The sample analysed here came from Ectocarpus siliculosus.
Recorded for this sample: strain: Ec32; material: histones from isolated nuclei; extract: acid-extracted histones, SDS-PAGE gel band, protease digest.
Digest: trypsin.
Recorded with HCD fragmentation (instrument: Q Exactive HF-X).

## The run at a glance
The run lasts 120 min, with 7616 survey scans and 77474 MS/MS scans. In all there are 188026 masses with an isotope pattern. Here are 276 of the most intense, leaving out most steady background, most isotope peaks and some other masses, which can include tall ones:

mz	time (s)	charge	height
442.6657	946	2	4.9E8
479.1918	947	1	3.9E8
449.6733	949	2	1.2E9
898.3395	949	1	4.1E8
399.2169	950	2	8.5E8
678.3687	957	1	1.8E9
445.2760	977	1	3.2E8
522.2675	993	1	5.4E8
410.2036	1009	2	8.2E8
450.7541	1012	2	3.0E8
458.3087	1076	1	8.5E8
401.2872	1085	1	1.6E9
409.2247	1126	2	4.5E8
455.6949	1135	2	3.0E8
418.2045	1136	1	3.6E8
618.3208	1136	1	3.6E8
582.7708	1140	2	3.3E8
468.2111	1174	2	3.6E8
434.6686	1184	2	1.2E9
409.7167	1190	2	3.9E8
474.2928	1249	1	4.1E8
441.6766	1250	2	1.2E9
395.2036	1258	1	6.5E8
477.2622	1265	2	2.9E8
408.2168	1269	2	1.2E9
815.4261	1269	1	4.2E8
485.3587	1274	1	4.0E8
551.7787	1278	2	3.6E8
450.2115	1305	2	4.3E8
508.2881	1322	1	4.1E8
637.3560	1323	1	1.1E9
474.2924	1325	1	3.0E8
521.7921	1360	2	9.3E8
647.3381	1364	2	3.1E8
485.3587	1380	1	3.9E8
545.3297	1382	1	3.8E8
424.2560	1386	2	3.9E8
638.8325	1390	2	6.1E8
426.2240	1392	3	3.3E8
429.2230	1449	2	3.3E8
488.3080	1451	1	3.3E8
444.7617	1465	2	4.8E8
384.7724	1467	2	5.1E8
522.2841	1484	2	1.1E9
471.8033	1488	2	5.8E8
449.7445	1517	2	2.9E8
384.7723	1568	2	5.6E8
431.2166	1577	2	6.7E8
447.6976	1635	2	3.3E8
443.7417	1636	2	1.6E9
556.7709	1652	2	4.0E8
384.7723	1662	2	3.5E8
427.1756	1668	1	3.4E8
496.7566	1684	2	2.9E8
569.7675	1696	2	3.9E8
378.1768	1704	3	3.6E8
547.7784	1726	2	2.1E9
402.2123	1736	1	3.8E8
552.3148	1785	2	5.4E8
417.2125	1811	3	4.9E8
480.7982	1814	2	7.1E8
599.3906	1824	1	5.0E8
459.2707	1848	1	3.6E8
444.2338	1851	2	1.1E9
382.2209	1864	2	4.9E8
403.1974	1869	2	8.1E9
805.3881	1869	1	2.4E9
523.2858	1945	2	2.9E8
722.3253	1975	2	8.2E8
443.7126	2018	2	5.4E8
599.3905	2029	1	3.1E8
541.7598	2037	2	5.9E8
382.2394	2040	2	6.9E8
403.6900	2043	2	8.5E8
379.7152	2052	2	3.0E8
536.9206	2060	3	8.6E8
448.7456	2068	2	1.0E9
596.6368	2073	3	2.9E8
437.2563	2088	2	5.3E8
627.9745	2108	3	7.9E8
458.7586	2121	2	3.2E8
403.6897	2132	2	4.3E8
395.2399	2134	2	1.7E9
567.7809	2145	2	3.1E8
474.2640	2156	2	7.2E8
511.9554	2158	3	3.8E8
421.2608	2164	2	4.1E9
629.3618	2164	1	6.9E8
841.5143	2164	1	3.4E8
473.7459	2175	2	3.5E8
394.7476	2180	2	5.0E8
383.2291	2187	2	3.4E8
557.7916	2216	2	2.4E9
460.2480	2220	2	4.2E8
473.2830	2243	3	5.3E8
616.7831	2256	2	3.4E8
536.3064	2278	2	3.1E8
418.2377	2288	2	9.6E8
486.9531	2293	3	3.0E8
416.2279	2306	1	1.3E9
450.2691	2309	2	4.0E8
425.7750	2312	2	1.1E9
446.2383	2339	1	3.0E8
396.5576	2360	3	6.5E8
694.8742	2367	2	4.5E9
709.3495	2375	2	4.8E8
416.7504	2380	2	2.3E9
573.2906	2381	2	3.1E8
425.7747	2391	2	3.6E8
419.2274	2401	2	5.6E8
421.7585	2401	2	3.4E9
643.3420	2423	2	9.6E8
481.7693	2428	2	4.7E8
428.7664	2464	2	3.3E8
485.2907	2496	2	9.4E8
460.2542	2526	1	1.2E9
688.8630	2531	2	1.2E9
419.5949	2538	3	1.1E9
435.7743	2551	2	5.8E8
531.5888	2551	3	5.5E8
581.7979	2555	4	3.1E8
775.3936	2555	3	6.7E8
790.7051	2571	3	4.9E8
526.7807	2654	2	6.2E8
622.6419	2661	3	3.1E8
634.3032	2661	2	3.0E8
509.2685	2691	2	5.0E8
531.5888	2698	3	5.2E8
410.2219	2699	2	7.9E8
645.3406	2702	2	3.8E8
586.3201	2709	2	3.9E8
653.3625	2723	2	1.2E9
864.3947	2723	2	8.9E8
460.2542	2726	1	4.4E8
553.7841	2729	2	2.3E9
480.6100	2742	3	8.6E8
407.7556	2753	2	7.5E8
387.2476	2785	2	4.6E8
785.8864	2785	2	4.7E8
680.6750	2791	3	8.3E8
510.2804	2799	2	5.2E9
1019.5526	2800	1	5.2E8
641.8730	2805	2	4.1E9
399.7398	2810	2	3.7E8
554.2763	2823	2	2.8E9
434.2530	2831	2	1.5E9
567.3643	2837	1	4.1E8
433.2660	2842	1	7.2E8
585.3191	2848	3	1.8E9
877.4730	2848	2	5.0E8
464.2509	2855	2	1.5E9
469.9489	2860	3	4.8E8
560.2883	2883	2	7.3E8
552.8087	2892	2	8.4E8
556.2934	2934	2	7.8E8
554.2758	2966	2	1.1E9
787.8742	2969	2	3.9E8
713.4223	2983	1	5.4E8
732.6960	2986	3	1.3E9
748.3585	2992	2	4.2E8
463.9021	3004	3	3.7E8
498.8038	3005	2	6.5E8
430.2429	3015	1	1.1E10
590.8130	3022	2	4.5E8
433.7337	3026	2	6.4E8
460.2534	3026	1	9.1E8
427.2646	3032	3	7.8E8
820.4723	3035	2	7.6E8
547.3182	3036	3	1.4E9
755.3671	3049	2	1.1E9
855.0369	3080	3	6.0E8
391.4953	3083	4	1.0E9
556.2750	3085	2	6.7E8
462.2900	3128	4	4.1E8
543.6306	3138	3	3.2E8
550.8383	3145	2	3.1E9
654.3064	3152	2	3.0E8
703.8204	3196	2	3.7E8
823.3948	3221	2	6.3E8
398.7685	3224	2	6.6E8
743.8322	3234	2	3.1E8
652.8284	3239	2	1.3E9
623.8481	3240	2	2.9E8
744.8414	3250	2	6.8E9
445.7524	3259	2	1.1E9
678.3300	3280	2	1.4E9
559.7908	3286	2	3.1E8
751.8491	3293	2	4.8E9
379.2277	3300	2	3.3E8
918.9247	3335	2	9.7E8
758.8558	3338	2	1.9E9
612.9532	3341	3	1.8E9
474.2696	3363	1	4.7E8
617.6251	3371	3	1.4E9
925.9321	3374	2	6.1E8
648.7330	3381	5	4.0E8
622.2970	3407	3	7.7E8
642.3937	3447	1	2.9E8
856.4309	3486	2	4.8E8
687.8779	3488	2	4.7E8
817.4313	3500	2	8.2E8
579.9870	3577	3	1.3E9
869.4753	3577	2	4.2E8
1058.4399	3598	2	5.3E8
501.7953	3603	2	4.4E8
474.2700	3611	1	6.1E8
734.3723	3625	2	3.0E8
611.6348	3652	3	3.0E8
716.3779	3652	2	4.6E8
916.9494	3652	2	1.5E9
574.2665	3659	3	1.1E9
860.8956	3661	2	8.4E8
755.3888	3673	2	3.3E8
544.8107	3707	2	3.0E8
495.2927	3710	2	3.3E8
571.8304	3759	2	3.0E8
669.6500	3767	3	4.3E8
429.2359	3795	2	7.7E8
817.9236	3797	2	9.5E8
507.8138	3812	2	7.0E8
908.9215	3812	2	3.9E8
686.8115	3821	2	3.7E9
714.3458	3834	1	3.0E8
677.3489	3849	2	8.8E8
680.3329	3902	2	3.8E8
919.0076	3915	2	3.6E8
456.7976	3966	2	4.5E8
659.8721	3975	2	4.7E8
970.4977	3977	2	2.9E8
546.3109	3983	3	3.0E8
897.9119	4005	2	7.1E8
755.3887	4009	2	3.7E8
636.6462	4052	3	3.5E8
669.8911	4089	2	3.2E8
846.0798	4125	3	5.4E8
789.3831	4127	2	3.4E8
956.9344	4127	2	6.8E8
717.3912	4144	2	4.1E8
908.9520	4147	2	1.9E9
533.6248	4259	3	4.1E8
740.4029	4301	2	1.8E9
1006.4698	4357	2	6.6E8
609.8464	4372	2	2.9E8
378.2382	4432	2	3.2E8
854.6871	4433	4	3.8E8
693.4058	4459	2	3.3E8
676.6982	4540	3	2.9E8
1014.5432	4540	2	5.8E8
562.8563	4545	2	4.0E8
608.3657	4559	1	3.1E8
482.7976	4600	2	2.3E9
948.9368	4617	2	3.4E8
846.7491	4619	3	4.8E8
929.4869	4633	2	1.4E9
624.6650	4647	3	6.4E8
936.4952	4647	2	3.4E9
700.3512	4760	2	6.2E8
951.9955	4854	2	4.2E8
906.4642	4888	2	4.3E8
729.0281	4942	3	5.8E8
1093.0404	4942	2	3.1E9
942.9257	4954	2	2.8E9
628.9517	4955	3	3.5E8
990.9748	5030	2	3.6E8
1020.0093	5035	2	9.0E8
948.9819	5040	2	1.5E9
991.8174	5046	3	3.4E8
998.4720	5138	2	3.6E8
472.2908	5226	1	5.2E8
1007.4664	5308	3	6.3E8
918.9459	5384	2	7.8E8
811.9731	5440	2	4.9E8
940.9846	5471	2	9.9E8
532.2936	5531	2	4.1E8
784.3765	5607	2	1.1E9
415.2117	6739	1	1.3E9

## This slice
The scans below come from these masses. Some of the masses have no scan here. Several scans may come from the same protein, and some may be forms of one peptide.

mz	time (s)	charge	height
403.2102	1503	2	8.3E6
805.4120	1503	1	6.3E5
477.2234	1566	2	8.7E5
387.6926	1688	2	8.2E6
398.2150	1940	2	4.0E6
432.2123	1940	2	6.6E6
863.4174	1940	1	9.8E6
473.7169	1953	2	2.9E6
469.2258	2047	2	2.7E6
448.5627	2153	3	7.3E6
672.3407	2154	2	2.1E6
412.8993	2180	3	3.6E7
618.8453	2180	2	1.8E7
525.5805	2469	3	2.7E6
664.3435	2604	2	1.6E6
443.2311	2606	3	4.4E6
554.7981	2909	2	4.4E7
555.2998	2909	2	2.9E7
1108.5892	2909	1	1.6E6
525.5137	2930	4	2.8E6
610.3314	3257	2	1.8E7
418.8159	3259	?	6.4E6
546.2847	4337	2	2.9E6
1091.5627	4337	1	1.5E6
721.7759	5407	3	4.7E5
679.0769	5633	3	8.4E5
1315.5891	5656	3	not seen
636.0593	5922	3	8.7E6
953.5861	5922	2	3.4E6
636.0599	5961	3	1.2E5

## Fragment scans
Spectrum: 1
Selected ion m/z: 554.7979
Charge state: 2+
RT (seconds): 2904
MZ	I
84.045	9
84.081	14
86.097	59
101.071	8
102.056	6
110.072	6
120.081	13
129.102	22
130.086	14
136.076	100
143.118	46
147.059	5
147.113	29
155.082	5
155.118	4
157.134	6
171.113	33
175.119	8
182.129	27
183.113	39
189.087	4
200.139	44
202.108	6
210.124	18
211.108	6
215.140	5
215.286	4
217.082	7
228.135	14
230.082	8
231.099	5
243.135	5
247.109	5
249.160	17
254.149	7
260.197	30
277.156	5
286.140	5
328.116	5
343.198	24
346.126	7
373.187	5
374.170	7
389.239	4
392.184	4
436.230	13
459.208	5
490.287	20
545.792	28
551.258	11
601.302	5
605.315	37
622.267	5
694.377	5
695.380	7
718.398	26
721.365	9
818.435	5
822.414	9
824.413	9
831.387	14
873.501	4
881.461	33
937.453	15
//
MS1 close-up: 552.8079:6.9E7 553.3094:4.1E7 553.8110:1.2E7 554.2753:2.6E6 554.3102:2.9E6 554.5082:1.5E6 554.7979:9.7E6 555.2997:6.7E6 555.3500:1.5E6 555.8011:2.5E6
Possible peptides: {"QVYLDTEIK": "firm"}
Ions assigned:
147.113	y1
260.197	y2
389.239	y3
490.287	y4
605.315	y5
718.398	y6
881.461	y7
228.135	b2
129.102	y1-18
130.086	y1-17
210.124	b2-18
211.108	b2-17
373.187	b3-18
374.170	b3-17
601.302	b5-18
831.387	b7-18
101.071	a1
200.139	a2
545.792	parent-18^2+
189.087	DT-28 internal
215.140	EI-28 internal
217.082	DT internal
231.099	TE internal
243.135	EI internal
249.160	YL-28 internal
277.156	YL internal
328.116	DTE-18 internal
346.126	DTE internal
392.184	YLD internal
459.208	LDTE internal
84.045	imm E-18
84.081	imm K-17
86.097	imm L/I
102.056	imm E
136.076	imm Y

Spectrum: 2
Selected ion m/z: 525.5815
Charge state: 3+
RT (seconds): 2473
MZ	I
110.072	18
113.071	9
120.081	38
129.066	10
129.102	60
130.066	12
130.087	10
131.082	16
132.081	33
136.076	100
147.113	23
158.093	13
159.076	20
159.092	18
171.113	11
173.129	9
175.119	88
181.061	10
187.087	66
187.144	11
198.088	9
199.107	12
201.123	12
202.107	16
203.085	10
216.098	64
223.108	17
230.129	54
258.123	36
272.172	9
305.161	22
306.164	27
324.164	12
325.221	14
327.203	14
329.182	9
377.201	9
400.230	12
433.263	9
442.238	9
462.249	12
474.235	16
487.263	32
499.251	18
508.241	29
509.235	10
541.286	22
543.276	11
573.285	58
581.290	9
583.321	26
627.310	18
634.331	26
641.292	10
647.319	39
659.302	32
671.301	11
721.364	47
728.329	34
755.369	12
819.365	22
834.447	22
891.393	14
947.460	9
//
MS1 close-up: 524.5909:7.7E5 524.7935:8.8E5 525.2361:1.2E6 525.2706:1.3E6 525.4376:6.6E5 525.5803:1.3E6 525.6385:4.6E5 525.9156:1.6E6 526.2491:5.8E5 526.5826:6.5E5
Possible peptides: {"AWGDPTKGDPM(+15.99)IDR": "good"}
Ions assigned:
175.119	y1
647.319	y5
324.164	y5^2+
819.365	y7
947.460	y8
474.235	y8^2+
573.285	y10^2+
659.302	y12^2+
258.123	b2
158.093	y1-17
583.321	y5-64
755.369	y7-64
442.238	y8-64^2+
541.286	y10-64^2+
627.310	y12-64^2+
230.129	a2
327.203	PTK internal
499.251	PTKGD internal
159.092	imm W

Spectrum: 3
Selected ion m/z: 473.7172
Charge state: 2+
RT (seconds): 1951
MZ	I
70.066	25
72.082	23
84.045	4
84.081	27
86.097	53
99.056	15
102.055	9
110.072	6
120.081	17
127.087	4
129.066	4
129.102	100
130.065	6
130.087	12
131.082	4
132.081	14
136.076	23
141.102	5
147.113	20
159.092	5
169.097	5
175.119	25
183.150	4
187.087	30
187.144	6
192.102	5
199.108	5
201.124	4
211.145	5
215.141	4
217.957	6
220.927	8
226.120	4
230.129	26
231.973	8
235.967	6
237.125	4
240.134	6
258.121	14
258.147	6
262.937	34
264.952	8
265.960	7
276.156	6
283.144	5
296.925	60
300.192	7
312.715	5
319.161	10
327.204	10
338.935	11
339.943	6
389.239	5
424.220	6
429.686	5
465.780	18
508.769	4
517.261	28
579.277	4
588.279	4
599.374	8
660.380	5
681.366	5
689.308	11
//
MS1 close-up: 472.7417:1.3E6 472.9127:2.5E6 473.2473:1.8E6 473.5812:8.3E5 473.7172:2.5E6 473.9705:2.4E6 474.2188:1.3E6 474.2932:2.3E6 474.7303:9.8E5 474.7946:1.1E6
Possible peptides: none found

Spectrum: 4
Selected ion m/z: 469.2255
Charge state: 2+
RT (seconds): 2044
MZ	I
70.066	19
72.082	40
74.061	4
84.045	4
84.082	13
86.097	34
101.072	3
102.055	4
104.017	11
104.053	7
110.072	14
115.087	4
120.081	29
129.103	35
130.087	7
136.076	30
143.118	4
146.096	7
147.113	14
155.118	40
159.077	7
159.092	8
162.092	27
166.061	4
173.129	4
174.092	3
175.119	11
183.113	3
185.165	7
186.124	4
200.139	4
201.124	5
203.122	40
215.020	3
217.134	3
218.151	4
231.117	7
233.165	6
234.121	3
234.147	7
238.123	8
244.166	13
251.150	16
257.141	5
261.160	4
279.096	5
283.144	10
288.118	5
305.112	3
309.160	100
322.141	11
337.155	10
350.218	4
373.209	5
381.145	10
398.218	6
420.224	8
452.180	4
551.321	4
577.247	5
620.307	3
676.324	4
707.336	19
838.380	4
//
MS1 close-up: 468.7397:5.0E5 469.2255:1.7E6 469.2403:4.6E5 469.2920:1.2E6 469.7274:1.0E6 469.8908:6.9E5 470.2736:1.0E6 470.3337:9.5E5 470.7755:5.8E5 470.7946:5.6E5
Possible peptides: {"VMSAEWSK": "firm"}
Ions assigned:
147.113	y1
234.147	y2
420.224	y3
620.307	y5
707.336	y6
838.380	y7
231.117	b2
129.103	y1-18
130.087	y1-17
203.122	a2
288.118	SAE internal
72.082	imm V
84.045	imm E-18
84.082	imm K-17
102.055	imm E
104.053	imm M
159.092	imm W

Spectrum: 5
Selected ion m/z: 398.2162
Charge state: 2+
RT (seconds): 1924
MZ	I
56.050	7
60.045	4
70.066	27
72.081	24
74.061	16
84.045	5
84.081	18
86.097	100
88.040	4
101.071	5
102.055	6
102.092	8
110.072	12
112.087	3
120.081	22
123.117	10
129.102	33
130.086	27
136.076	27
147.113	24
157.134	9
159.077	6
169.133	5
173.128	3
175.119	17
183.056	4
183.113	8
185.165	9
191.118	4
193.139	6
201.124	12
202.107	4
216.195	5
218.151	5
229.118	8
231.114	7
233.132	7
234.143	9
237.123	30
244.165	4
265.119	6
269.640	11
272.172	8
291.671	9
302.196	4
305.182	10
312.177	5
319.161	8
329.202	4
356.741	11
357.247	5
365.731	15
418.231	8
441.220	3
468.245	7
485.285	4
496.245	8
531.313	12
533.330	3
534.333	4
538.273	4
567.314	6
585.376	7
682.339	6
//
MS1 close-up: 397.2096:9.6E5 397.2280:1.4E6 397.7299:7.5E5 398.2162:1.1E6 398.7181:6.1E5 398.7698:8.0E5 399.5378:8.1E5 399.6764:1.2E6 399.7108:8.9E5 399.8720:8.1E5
Possible peptides: {"LDVYSAK": "good"}
Ions assigned:
147.113	y1
218.151	y2
305.182	y3
468.245	y4
567.314	y5
682.339	y6
229.118	b2
129.102	y1-18
130.086	y1-17
201.124	a2
60.045	imm S
72.081	imm V
84.081	imm K-17
86.097	imm L/I
88.040	imm D
136.076	imm Y

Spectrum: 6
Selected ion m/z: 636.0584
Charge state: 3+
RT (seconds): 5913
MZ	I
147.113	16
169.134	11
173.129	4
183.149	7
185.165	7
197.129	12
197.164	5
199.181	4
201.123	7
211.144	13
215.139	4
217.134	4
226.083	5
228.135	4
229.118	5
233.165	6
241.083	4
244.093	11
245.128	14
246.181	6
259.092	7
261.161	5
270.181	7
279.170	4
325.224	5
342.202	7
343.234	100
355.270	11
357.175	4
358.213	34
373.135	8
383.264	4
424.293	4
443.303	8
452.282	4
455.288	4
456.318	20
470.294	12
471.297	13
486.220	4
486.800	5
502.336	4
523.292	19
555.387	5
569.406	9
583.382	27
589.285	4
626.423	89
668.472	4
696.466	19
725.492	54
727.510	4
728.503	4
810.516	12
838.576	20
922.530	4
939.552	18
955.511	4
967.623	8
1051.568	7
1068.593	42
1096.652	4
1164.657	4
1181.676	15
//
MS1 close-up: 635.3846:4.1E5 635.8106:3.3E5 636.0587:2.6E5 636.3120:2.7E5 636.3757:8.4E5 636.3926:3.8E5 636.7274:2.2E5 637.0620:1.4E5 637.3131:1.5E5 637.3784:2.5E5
Possible peptides: {"KIIDILNEELVGLLPVK": "firm"}
Ions assigned:
147.113	y1
246.181	y2
343.234	y3
456.318	y4
569.406	y5
626.423	y6
725.492	y7
838.576	y8
967.623	y9
1096.652	y10
355.270	b3
470.294	b4
583.382	b5
696.466	b6
810.516	b7
939.552	b8
1068.593	b9
1181.676	b10
325.224	y3-18
169.134	b3-18^2+
452.282	b4-18
922.530	b8-17
1051.568	b9-17
1164.657	b10-17
555.387	a5
668.472	a6
183.149	LP-28 internal
197.129	PV internal
201.123	ID-28 internal
211.144	LP internal
226.083	NE-18 internal
228.135	LN internal
229.118	ID internal
241.083	EE-18 internal
244.093	NE internal
259.092	EE internal
270.181	LVG internal
342.202	IID internal
357.175	LNE internal
373.135	NEE internal
383.264	LVGL internal
455.288	IIDI internal
486.220	LNEE internal

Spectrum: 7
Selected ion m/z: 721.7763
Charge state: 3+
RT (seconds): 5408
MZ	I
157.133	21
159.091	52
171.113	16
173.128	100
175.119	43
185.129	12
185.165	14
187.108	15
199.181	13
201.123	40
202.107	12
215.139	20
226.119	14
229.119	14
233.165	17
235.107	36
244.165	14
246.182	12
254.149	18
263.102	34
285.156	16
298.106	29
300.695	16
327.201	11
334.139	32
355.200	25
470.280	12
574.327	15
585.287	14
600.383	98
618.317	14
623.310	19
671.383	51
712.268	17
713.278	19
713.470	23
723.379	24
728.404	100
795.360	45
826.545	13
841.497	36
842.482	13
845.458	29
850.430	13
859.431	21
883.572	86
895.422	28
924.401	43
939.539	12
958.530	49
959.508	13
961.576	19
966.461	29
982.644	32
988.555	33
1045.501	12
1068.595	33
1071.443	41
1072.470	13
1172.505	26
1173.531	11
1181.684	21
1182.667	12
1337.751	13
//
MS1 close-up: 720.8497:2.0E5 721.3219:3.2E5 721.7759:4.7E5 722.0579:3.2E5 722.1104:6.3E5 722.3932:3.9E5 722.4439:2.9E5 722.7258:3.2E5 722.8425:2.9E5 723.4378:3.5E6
Relative to scan 6, this peptide measures about 257.15 Da heavier. Recurring here: scan 6's b8, b9 and b10. Moved by the same mass: scan 6's y3 to 600.383 (y5 here), y4 to 713.470 (y6 here), y5 to 826.545 (y7 here), y6 to 883.572 (y8 here), y7 to 982.644 (y9 here).
Possible peptides: {"KIIDILNEELVGLLPVKTR": "firm"}
Ions assigned:
175.119	y1
600.383	y5
300.695	y5^2+
713.470	y6
826.545	y7
883.572	y8
982.644	y9
961.576	y17^2+
939.539	b8
470.280	b8^2+
1068.595	b9
1181.684	b10
1337.751	b12
Probable co-eluting peptide: LGNLGFVAGM(+15.99)SLFIGPSNVVR, charge 3, m/z 722.06; its peaks: b2 171.113, b3 285.156, y5 574.327, y6 671.383, y7 728.404, y9 988.555

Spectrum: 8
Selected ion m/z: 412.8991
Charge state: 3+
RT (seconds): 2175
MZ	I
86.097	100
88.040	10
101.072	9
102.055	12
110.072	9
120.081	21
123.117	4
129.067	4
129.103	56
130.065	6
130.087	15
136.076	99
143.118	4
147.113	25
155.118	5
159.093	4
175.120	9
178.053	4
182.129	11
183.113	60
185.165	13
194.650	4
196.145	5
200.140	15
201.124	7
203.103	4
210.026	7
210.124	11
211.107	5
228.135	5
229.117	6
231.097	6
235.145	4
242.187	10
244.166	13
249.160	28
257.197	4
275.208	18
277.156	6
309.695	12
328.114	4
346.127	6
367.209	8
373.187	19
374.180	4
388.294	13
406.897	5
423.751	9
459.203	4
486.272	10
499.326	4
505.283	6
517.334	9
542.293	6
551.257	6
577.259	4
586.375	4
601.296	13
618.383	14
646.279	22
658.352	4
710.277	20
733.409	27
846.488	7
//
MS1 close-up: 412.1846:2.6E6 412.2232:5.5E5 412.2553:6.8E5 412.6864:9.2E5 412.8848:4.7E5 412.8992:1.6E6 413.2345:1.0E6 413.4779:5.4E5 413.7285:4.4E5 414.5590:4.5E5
Relative to scan 1, the neutral mass is about 128.09 Da heavier. Shared peaks include scan 1's b2 and y1. Moved by the same mass: scan 1's y2 to 388.294 (y3 here), y3 to 517.334 (y4 here), y4 to 618.383 (y5 here), y5 to 733.409 (y6 here), y6 to 846.488 (y7 here).
Possible peptides: {"QVYLDTEIKK": "firm"}
Ions assigned:
147.113	y1
275.208	y2
388.294	y3
194.650	y3^2+
517.334	y4
618.383	y5
309.695	y5^2+
733.409	y6
367.209	y6^2+
846.488	y7
423.751	y7^2+
505.283	y8^2+
228.135	b2
129.103	y1-18
130.087	y1-17
257.197	y2-18
499.326	y4-18
210.124	b2-18
211.107	b2-17
373.187	b3-18
486.272	b4-18
601.296	b5-18
101.072	a1
200.140	a2
406.897	parent-18^3+
201.124	LD-28 internal
203.103	TE-28 internal
229.117	LD internal
231.097	TE internal
242.187	IK internal
249.160	YL-28 internal
277.156	YL internal
328.114	DTE-18 internal
346.127	DTE internal
86.097	imm L/I
88.040	imm D
102.055	imm E
136.076	imm Y

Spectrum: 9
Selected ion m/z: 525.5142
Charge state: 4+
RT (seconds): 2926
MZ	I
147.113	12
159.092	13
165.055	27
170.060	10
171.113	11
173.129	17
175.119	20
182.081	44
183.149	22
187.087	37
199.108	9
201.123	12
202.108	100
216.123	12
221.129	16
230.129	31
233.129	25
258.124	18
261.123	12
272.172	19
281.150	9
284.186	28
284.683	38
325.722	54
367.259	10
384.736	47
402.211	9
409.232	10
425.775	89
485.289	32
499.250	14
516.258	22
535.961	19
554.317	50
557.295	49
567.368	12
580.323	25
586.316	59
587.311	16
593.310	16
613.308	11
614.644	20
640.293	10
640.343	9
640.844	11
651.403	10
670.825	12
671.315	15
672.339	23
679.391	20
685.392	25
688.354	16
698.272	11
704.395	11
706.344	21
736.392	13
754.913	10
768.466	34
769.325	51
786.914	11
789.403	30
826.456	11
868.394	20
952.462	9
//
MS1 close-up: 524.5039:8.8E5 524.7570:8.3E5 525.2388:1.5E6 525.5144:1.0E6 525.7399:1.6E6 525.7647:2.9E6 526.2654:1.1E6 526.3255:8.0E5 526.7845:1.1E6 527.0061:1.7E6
Compared with scan 2, the neutral mass is about 524.31 Da heavier. Recurring here: that scan's b2 and y1. Moved by the same mass, divided by the ion's charge: that scan's y5^2+ to 586.316 (y10^2+ here), y8^2+ to 736.392 (y13^2+ here).
Possible peptides: {"AWGDPTKGDPM(+15.99)IDRTPLGR": "good"}
Ions assigned:
175.119	y1
586.316	y10^2+
672.339	y12^2+
736.392	y13^2+
786.914	y14^2+
557.295	y15^3+
614.644	y17^3+
258.124	b2
554.317	y10-64^2+
640.343	y12-64^2+
754.913	y14-64^2+
230.129	a2
159.092	imm W
640.844	y12-64^2+ M+1

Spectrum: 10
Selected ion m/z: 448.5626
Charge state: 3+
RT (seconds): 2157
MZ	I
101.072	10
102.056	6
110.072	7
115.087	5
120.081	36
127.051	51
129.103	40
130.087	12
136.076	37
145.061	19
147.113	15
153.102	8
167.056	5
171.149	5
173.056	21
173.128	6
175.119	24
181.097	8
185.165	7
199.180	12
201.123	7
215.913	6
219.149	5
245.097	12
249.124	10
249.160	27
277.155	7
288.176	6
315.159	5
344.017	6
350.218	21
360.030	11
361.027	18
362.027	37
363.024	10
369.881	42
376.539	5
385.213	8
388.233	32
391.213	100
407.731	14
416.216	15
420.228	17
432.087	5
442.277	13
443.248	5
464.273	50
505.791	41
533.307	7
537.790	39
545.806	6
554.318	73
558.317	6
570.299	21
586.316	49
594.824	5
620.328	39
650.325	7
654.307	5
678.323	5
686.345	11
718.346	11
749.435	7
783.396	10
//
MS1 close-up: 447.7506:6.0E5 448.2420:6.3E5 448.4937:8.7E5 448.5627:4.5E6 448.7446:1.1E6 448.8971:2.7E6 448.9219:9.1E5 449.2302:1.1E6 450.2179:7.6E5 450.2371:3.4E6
Possible peptides: {"GDPM(+15.99)IDRTPLGR": "firm"}
Ions assigned:
175.119	y1
442.277	y4
350.218	y6^2+
407.731	y7^2+
464.273	y8^2+
537.790	y9^2+
586.316	y10^2+
391.213	y10^3+
173.056	b2
505.791	y9-64^2+
554.318	y10-64^2+
145.061	a2

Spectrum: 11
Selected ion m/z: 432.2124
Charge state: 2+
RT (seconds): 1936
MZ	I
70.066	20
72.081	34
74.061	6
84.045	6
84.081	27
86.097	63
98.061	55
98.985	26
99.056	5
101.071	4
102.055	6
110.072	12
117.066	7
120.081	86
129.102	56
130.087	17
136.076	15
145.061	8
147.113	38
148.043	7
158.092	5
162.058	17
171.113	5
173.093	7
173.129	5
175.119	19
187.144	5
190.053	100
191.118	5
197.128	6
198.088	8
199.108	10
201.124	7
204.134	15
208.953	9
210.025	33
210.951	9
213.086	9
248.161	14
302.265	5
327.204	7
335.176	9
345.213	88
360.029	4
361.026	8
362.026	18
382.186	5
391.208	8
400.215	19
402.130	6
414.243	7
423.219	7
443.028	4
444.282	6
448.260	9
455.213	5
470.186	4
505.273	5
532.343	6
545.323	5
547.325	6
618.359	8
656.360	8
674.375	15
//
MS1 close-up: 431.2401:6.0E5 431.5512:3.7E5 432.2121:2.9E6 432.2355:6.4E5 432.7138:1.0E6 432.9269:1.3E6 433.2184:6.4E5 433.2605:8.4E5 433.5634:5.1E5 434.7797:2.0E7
Possible peptides: {"(+42.01)-M(+15.99)ETVPTK": "firm"}
Ions assigned:
147.113	y1
248.161	y2
345.213	y3
444.282	y4
674.375	y6
190.053	b1
129.102	y1-18
130.087	y1-17
327.204	y3-18
656.360	y6-18
402.130	b3-18
455.213	b4-64
162.058	a1
400.215	parent-64^2+
70.066	imm P
72.081	imm V
74.061	imm T
84.045	imm E-18
84.081	imm K-17
102.055	imm E

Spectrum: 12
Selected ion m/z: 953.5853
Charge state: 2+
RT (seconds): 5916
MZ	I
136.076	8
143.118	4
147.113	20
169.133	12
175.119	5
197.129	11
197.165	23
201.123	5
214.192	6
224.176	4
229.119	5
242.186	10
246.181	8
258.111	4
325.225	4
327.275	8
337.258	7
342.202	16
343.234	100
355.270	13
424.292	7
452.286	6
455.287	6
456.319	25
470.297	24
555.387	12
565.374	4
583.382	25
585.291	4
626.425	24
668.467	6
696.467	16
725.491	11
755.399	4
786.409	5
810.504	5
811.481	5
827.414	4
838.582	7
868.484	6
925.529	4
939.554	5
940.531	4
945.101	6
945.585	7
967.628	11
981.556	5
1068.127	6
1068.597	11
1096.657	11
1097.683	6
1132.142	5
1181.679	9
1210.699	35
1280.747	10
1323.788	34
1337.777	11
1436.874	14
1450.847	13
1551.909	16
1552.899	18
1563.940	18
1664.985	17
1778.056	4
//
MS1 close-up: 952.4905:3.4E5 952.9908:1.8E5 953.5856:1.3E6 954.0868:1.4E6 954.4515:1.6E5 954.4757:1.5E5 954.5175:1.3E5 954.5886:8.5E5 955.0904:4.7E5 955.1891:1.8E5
The same neutral mass as scan 6, in a different charge state and at about the same time. Recurring here: that scan's y2, y3, y4, y6, y7, y8, y9 and y10.
Possible peptides: {"KIIDILNEELVGLLPVK": "firm"}
Ions assigned:
147.113	y1
246.181	y2
343.234	y3
456.319	y4
626.425	y6
725.491	y7
838.582	y8
967.628	y9
1096.657	y10
1210.699	y11
1323.788	y12
1436.874	y13
1551.909	y14
1664.985	y15
1778.056	y16
242.186	b2
355.270	b3
470.297	b4
583.382	b5
696.467	b6
810.504	b7
939.554	b8
1068.597	b9
1181.679	b10
1280.747	b11
1337.777	b12
1450.847	b13
1563.940	b14
325.225	y3-18
224.176	b2-18
337.258	b3-18
452.286	b4-18
565.374	b5-18
214.192	a2
327.275	a3
555.387	a5
668.467	a6
169.133	PV-28 internal
197.129	PV internal
201.123	ID-28 internal
229.119	ID internal
342.202	IID internal
455.287	IIDI internal
1552.899	y14 M+1

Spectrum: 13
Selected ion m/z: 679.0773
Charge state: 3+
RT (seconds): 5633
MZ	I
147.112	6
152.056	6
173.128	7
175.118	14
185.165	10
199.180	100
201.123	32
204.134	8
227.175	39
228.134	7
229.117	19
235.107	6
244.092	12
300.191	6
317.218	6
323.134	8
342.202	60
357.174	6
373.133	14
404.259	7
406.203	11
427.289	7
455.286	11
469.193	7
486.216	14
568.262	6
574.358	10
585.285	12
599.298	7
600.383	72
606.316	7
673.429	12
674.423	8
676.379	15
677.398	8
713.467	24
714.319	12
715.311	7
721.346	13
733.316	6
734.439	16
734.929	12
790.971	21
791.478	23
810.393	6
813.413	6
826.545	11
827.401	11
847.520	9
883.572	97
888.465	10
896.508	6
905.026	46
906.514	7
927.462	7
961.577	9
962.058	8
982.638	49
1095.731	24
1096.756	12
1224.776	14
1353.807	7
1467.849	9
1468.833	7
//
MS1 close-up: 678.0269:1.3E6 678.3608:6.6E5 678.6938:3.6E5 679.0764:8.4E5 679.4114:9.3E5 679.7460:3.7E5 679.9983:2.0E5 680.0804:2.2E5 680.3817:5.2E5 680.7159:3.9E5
Against scan 7, the neutral mass is about 128.10 Da lighter. The peaks in common include that scan's y1, y5, y6, y7, y8, y9 and y17^2+.
Possible peptides: {"IIDILNEELVGLLPVKTR": "firm"}
Ions assigned:
175.118	y1
404.259	y3
600.383	y5
713.467	y6
826.545	y7
883.572	y8
982.638	y9
1095.731	y10
1224.776	y11
1353.807	y12
1467.849	y13
734.439	y13^2+
790.971	y14^2+
847.520	y15^2+
905.026	y16^2+
961.577	y17^2+
227.175	b2
342.202	b3
455.286	b4
896.508	y16-17^2+
199.180	a2
427.289	a4
201.123	ID-28 internal
228.134	LN internal
229.117	ID internal
244.092	NE internal
357.174	LNE internal
373.133	NEE internal
486.216	LNEE internal
791.478	y14^2+ M+1

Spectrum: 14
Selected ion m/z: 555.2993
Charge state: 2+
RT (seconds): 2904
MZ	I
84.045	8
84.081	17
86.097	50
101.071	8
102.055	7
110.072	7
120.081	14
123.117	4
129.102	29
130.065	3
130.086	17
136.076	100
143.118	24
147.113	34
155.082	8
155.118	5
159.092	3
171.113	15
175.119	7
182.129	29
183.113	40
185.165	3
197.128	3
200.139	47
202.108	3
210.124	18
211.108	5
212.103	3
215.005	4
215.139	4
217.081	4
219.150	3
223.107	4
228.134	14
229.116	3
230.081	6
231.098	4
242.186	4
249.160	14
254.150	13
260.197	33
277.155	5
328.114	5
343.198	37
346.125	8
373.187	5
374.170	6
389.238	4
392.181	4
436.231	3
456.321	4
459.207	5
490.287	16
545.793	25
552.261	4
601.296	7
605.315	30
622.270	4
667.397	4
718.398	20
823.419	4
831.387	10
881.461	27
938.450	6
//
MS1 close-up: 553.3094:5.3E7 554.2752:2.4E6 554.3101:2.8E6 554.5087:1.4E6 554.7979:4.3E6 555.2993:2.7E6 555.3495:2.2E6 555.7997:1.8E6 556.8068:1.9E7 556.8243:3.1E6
Possible peptides: {"QVYLDTEIK picked at isotope +1": "firm"}
Ions assigned:
147.113	y1
260.197	y2
389.238	y3
490.287	y4
605.315	y5
718.398	y6
881.461	y7
228.134	b2
129.102	y1-18
130.086	y1-17
242.186	y2-18
210.124	b2-18
211.108	b2-17
373.187	b3-18
374.170	b3-17
601.296	b5-18
831.387	b7-18
101.071	a1
200.139	a2
545.793	parent-18^2+
217.081	DT internal
229.116	LD internal
231.098	TE internal
249.160	YL-28 internal
277.155	YL internal
328.114	DTE-18 internal
346.125	DTE internal
392.181	YLD internal
459.207	LDTE internal
84.045	imm E-18
84.081	imm K-17
86.097	imm L/I
102.055	imm E
136.076	imm Y

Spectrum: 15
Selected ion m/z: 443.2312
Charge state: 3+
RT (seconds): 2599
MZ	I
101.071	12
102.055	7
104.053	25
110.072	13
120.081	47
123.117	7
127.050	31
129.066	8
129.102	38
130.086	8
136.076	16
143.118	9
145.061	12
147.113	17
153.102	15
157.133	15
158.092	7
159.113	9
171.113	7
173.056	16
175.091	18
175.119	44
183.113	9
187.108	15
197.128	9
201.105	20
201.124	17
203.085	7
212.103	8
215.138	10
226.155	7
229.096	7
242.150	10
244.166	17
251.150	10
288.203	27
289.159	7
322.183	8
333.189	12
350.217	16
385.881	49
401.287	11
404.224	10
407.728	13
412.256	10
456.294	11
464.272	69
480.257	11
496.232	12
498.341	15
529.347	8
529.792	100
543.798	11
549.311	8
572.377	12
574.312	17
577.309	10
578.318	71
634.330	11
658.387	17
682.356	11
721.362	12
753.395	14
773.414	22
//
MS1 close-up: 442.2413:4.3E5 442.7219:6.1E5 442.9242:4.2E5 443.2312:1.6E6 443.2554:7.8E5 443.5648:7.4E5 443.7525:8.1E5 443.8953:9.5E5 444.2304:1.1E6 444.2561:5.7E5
Compared with scan 10, this peptide measures about 15.99 Da lighter. Shared peaks include scan 10's b2, y1, y6^2+, y7^2+ and y8^2+. Shifted by that mass, divided by the ion's charge: scan 10's y9^2+ to 529.792, y10^2+ to 578.318, y10^3+ to 385.881.
Possible peptides: {"GDPMIDRTPLGR": "firm"}
Ions assigned:
175.119	y1
350.217	y6^2+
407.728	y7^2+
464.272	y8^2+
529.792	y9^2+
578.318	y10^2+
385.881	y10^3+
173.056	b2
158.092	y1-17
145.061	a2
104.053	imm M

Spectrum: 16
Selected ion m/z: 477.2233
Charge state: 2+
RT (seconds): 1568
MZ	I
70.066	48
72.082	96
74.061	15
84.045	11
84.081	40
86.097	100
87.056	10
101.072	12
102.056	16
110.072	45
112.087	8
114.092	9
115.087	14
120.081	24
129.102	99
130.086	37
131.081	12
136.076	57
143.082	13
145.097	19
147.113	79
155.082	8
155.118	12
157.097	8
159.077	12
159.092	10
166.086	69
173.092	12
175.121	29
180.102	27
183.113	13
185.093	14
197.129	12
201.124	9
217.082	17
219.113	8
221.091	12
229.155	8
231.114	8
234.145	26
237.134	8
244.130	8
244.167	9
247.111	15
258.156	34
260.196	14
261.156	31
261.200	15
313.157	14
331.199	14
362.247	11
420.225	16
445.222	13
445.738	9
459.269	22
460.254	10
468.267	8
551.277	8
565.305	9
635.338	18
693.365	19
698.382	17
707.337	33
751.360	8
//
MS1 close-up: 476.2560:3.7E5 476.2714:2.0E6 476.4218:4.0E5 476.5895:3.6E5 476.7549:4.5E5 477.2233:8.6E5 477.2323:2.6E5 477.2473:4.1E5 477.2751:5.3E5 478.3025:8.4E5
Against scan 4, the neutral mass is about 16.00 Da heavier. Shared peaks include that scan's y1, y2, y3 and y6. Moved by the same mass: scan 4's b2 to 247.111.
Possible peptides: {"VM(+15.99)SAEWSK": "firm"}
Ions assigned:
147.113	y1
234.145	y2
420.225	y3
707.337	y6
247.111	b2
129.102	y1-18
130.086	y1-17
183.113	b2-64
445.222	parent-64^2+
72.082	imm V
84.045	imm E-18
84.081	imm K-17
102.056	imm E
159.092	imm W

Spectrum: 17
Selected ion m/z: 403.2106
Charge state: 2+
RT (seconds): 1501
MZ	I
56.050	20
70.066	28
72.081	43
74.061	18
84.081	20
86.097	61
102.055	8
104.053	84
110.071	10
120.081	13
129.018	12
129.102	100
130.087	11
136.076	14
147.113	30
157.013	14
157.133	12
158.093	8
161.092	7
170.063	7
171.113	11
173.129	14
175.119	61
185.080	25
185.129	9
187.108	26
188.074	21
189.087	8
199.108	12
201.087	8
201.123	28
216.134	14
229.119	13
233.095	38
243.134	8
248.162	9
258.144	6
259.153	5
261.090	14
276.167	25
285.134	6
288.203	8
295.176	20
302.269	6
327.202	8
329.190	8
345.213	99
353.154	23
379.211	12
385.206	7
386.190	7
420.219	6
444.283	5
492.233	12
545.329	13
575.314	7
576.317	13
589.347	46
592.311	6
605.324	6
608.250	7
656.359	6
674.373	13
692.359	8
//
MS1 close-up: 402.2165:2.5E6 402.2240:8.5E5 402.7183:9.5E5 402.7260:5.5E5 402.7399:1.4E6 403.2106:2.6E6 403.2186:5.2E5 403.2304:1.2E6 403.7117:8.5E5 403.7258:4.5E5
Compared with scan 11, this peptide measures about 58.00 Da lighter. Shared peaks include scan 11's y1, y2, y3, y4 and y6.
Possible peptides: {"METVPTK": "firm"}
Ions assigned:
147.113	y1
248.162	y2
345.213	y3
444.283	y4
545.329	y5
674.373	y6
261.090	b2
129.102	y1-18
130.087	y1-17
327.202	y3-18
656.359	y6-18
233.095	a2
70.066	imm P
72.081	imm V
74.061	imm T
84.081	imm K-17
102.055	imm E
104.053	imm M

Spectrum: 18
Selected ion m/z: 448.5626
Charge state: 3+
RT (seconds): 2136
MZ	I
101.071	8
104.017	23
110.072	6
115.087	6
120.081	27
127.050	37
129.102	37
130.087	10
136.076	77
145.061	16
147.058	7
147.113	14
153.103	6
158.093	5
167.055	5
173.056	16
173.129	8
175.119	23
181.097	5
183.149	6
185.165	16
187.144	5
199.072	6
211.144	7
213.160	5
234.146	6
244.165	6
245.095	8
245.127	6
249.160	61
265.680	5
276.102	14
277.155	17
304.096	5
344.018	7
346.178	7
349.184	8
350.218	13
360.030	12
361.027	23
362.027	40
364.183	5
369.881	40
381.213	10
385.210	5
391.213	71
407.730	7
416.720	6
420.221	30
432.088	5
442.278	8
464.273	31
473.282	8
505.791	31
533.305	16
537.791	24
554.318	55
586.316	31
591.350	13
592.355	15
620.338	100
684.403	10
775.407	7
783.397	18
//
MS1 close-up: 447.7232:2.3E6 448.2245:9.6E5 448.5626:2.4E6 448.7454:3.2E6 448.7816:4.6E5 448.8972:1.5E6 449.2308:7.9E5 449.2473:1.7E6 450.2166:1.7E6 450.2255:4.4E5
The same precursor as scan 10 and at about the same time. The peaks in common include that scan's y1, y4, y6^2+, y7^2+, y8^2+, y9^2+, y10^2+ and y10^3+.
Possible peptides: {"GDPM(+15.99)IDRTPLGR": "good"}
Ions assigned:
175.119	y1
442.278	y4
350.218	y6^2+
407.730	y7^2+
464.273	y8^2+
537.791	y9^2+
586.316	y10^2+
391.213	y10^3+
173.056	b2
158.093	y1-17
505.791	y9-64^2+
554.318	y10-64^2+
145.061	a2
Probable co-eluting peptide: LYSIASSR, charge 2, m/z 448.75; its peaks: b2 277.155, y3 349.184, y4 420.221, y5 533.305, y6 620.338, y7 783.397

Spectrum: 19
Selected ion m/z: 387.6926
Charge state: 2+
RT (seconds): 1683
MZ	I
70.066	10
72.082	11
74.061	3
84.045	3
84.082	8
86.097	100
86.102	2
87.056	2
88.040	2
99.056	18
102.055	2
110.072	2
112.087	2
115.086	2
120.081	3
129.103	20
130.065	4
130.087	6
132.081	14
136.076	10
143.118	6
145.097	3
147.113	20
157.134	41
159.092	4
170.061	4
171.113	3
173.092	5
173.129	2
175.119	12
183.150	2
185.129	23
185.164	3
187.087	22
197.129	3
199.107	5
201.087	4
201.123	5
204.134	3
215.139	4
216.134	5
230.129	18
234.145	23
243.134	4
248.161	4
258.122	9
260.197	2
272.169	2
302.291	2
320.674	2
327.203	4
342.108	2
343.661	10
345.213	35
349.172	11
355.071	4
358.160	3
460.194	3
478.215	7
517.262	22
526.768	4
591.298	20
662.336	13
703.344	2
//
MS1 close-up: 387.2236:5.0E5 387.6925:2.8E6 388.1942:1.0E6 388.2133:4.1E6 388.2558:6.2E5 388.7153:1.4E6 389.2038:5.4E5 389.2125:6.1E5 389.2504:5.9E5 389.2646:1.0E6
Possible peptides: {"AWGDPTK": "fair"}
Ions assigned:
147.113	y1
248.161	y2
345.213	y3
517.262	y5
703.344	y6
258.122	b2
129.103	y1-18
130.087	y1-17
327.203	y3-18
343.661	y6-17^2+
230.129	a2
70.066	imm P
74.061	imm T
84.082	imm K-17
88.040	imm D
159.092	imm W

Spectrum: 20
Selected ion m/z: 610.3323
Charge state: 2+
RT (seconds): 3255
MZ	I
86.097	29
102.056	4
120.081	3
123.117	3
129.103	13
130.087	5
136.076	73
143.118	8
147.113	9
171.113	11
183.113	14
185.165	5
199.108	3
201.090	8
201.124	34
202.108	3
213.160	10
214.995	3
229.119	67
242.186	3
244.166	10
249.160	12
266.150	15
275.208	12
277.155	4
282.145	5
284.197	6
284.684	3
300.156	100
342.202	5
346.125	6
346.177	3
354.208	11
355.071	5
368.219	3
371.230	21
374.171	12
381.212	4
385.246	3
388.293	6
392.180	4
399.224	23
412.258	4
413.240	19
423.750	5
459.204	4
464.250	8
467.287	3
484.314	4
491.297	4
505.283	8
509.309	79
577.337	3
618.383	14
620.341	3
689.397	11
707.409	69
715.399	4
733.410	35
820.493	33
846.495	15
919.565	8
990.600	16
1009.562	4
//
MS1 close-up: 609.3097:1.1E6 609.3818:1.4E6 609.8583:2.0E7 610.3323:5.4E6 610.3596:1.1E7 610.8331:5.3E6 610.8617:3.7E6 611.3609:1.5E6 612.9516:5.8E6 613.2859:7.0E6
Compared with scan 8, the neutral mass is about 17.03 Da lighter. Recurring here: scan 8's y1, y2, y3, y5, y6, y7, y7^2+ and y8^2+.
Possible peptides: {"(-17.03)-QVYLDTEIKK": "firm"}
Ions assigned:
147.113	y1
275.208	y2
388.293	y3
618.383	y5
733.410	y6
846.495	y7
423.750	y7^2+
1009.562	y8
505.283	y8^2+
374.171	b3
129.103	y1-18
130.087	y1-17
715.399	y6-18
183.113	a2
346.177	a3
346.125	DTE internal
371.230	EIK internal
392.180	YLD internal
86.097	imm L/I
102.056	imm E
136.076	imm Y

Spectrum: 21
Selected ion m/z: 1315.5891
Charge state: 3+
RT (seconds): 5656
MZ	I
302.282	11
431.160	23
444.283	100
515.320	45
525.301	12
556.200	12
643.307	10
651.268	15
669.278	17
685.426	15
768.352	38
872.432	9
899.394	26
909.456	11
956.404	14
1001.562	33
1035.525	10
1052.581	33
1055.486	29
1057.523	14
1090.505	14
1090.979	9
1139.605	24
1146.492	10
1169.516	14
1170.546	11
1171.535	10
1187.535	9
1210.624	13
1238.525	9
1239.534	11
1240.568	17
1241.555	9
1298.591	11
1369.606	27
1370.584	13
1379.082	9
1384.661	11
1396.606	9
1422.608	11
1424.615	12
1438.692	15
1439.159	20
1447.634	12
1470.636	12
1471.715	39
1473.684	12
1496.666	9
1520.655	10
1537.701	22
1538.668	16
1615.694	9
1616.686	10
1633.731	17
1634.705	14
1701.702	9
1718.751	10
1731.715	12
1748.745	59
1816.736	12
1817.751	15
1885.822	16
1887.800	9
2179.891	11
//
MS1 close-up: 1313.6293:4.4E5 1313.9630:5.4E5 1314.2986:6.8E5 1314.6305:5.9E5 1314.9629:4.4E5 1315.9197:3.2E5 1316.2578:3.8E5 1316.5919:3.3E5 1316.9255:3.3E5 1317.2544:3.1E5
Possible peptides: unassigned

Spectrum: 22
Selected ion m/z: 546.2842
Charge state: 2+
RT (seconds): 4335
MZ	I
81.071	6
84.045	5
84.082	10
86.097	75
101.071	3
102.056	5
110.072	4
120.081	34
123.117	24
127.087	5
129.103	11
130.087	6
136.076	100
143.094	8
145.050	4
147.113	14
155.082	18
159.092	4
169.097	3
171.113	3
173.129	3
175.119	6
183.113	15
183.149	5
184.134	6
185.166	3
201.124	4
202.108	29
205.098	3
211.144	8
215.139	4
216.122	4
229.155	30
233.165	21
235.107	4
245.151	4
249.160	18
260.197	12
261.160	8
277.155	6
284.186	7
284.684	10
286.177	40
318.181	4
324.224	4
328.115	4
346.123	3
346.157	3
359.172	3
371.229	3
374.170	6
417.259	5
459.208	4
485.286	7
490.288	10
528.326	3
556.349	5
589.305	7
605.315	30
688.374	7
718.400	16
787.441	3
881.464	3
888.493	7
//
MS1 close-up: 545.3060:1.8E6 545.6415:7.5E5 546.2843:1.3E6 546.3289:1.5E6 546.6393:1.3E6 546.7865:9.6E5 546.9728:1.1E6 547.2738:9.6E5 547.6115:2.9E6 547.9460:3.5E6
Relative to scan 1, the neutral mass is about 17.03 Da lighter. Shared peaks include that scan's y1, y2, y4, y5, y6 and y7.
Possible peptides: {"(-17.03)-QVYLDTEIK": "firm"}
Ions assigned:
147.113	y1
260.197	y2
490.288	y4
605.315	y5
718.400	y6
881.464	y7
374.170	b3
129.103	y1-18
130.087	y1-17
371.229	y3-18
84.045	a1
183.113	a2
249.160	YL-28 internal
277.155	YL internal
328.115	DTE-18 internal
346.123	DTE internal
459.208	LDTE internal
84.082	imm K-17
86.097	imm L/I
101.071	imm Q
102.056	imm E
136.076	imm Y
Probable co-eluting peptide: IFGFTALTVVGDGKGR, charge 3, m/z 546.64; its peaks: y1 175.119, b2 261.160, b3 318.181, y4 417.259, y6 589.305, y7 688.374, y8 787.441, y9 888.493

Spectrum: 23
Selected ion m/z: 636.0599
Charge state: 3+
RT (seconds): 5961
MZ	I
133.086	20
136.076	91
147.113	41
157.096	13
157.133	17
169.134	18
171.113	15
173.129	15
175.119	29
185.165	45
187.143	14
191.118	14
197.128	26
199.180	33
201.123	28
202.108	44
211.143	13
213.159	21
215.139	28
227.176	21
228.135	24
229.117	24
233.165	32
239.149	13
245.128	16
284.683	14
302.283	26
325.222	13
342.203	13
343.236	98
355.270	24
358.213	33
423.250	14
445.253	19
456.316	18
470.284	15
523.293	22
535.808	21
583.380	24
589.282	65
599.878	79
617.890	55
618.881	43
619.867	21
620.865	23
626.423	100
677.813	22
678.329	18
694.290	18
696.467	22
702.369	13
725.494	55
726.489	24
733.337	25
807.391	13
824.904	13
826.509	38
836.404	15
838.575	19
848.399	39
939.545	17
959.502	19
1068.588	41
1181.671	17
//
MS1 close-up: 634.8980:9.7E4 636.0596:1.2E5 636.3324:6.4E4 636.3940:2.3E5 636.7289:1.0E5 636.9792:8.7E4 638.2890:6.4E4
The same neutral mass as scan 12, at another charge. The peaks in common include scan 12's b9, b10, y1, y3, y4, y6, y7 and y8.
Possible peptides: {"KIIDILNEELVGLLPVK": "firm"}
Ions assigned:
147.113	y1
343.236	y3
456.316	y4
626.423	y6
725.494	y7
838.575	y8
355.270	b3
583.380	b5
696.467	b6
939.545	b8
470.284	b8^2+
1068.588	b9
1181.671	b10
325.222	y3-18
169.134	b3-18^2+
342.203	IID internal

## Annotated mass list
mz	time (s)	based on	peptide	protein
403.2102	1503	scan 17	METVPTK	cbbX
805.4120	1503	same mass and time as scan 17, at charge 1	METVPTK	cbbX
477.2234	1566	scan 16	VM(+15.99)SAEWSK	Short-chain dehydrogenase (D7G8H3)
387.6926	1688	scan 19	AWGDPTK (uncertain)	Short-chain dehydrogenase (D7G8H3), if the peptide is right
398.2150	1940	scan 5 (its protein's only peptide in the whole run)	LDVYSAK	Protein RER1 (D8LB85) (rests on one peptide)
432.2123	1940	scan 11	(+42.01)-M(+15.99)ETVPTK	cbbX
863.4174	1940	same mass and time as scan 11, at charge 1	(+42.01)-M(+15.99)ETVPTK	cbbX
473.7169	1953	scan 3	unassigned	-
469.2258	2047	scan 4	VMSAEWSK	Short-chain dehydrogenase (D7G8H3)
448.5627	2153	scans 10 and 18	GDPM(+15.99)IDRTPLGR	Short-chain dehydrogenase (D7G8H3)
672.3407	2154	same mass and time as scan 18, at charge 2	GDPM(+15.99)IDRTPLGR	Short-chain dehydrogenase (D7G8H3)
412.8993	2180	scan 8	QVYLDTEIKK	cbbX
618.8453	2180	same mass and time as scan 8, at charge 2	QVYLDTEIKK	cbbX
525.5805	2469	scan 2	AWGDPTKGDPM(+15.99)IDR	Short-chain dehydrogenase (D7G8H3)
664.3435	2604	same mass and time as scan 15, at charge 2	GDPMIDRTPLGR	Short-chain dehydrogenase (D7G8H3)
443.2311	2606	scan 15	GDPMIDRTPLGR	Short-chain dehydrogenase (D7G8H3)
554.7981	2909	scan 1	QVYLDTEIK	cbbX
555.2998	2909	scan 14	QVYLDTEIK picked at isotope +1	cbbX
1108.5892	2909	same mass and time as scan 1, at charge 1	QVYLDTEIK	cbbX
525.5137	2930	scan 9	AWGDPTKGDPM(+15.99)IDRTPLGR	Short-chain dehydrogenase (D7G8H3)
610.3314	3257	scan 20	(-17.03)-QVYLDTEIKK	cbbX
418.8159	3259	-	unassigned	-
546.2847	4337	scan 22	(-17.03)-QVYLDTEIK	cbbX
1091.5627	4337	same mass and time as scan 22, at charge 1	(-17.03)-QVYLDTEIK	cbbX
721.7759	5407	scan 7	KIIDILNEELVGLLPVKTR	cbbX
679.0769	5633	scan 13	IIDILNEELVGLLPVKTR	cbbX
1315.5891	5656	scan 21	unassigned	-
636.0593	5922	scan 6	KIIDILNEELVGLLPVK	cbbX
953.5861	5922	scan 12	KIIDILNEELVGLLPVK	cbbX
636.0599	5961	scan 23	KIIDILNEELVGLLPVK	cbbX

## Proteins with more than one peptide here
- Scans 1, 6, 7, 8, 11, 12, 13, 14, 17, 20, 22 and 23: 6 peptides of CbbX (cbbX, D1J7C8). These scans cover residues 1-7 and 22-49 of its 303 residues.
- Scans 2, 4, 9, 10, 15, 16 and 18: 4 peptides of Short-chain dehydrogenase (Esi_0089_0063, D7G8H3). These scans cover residues 189-196 and 217-235 of its 277 residues. Scan 19 may belong here too.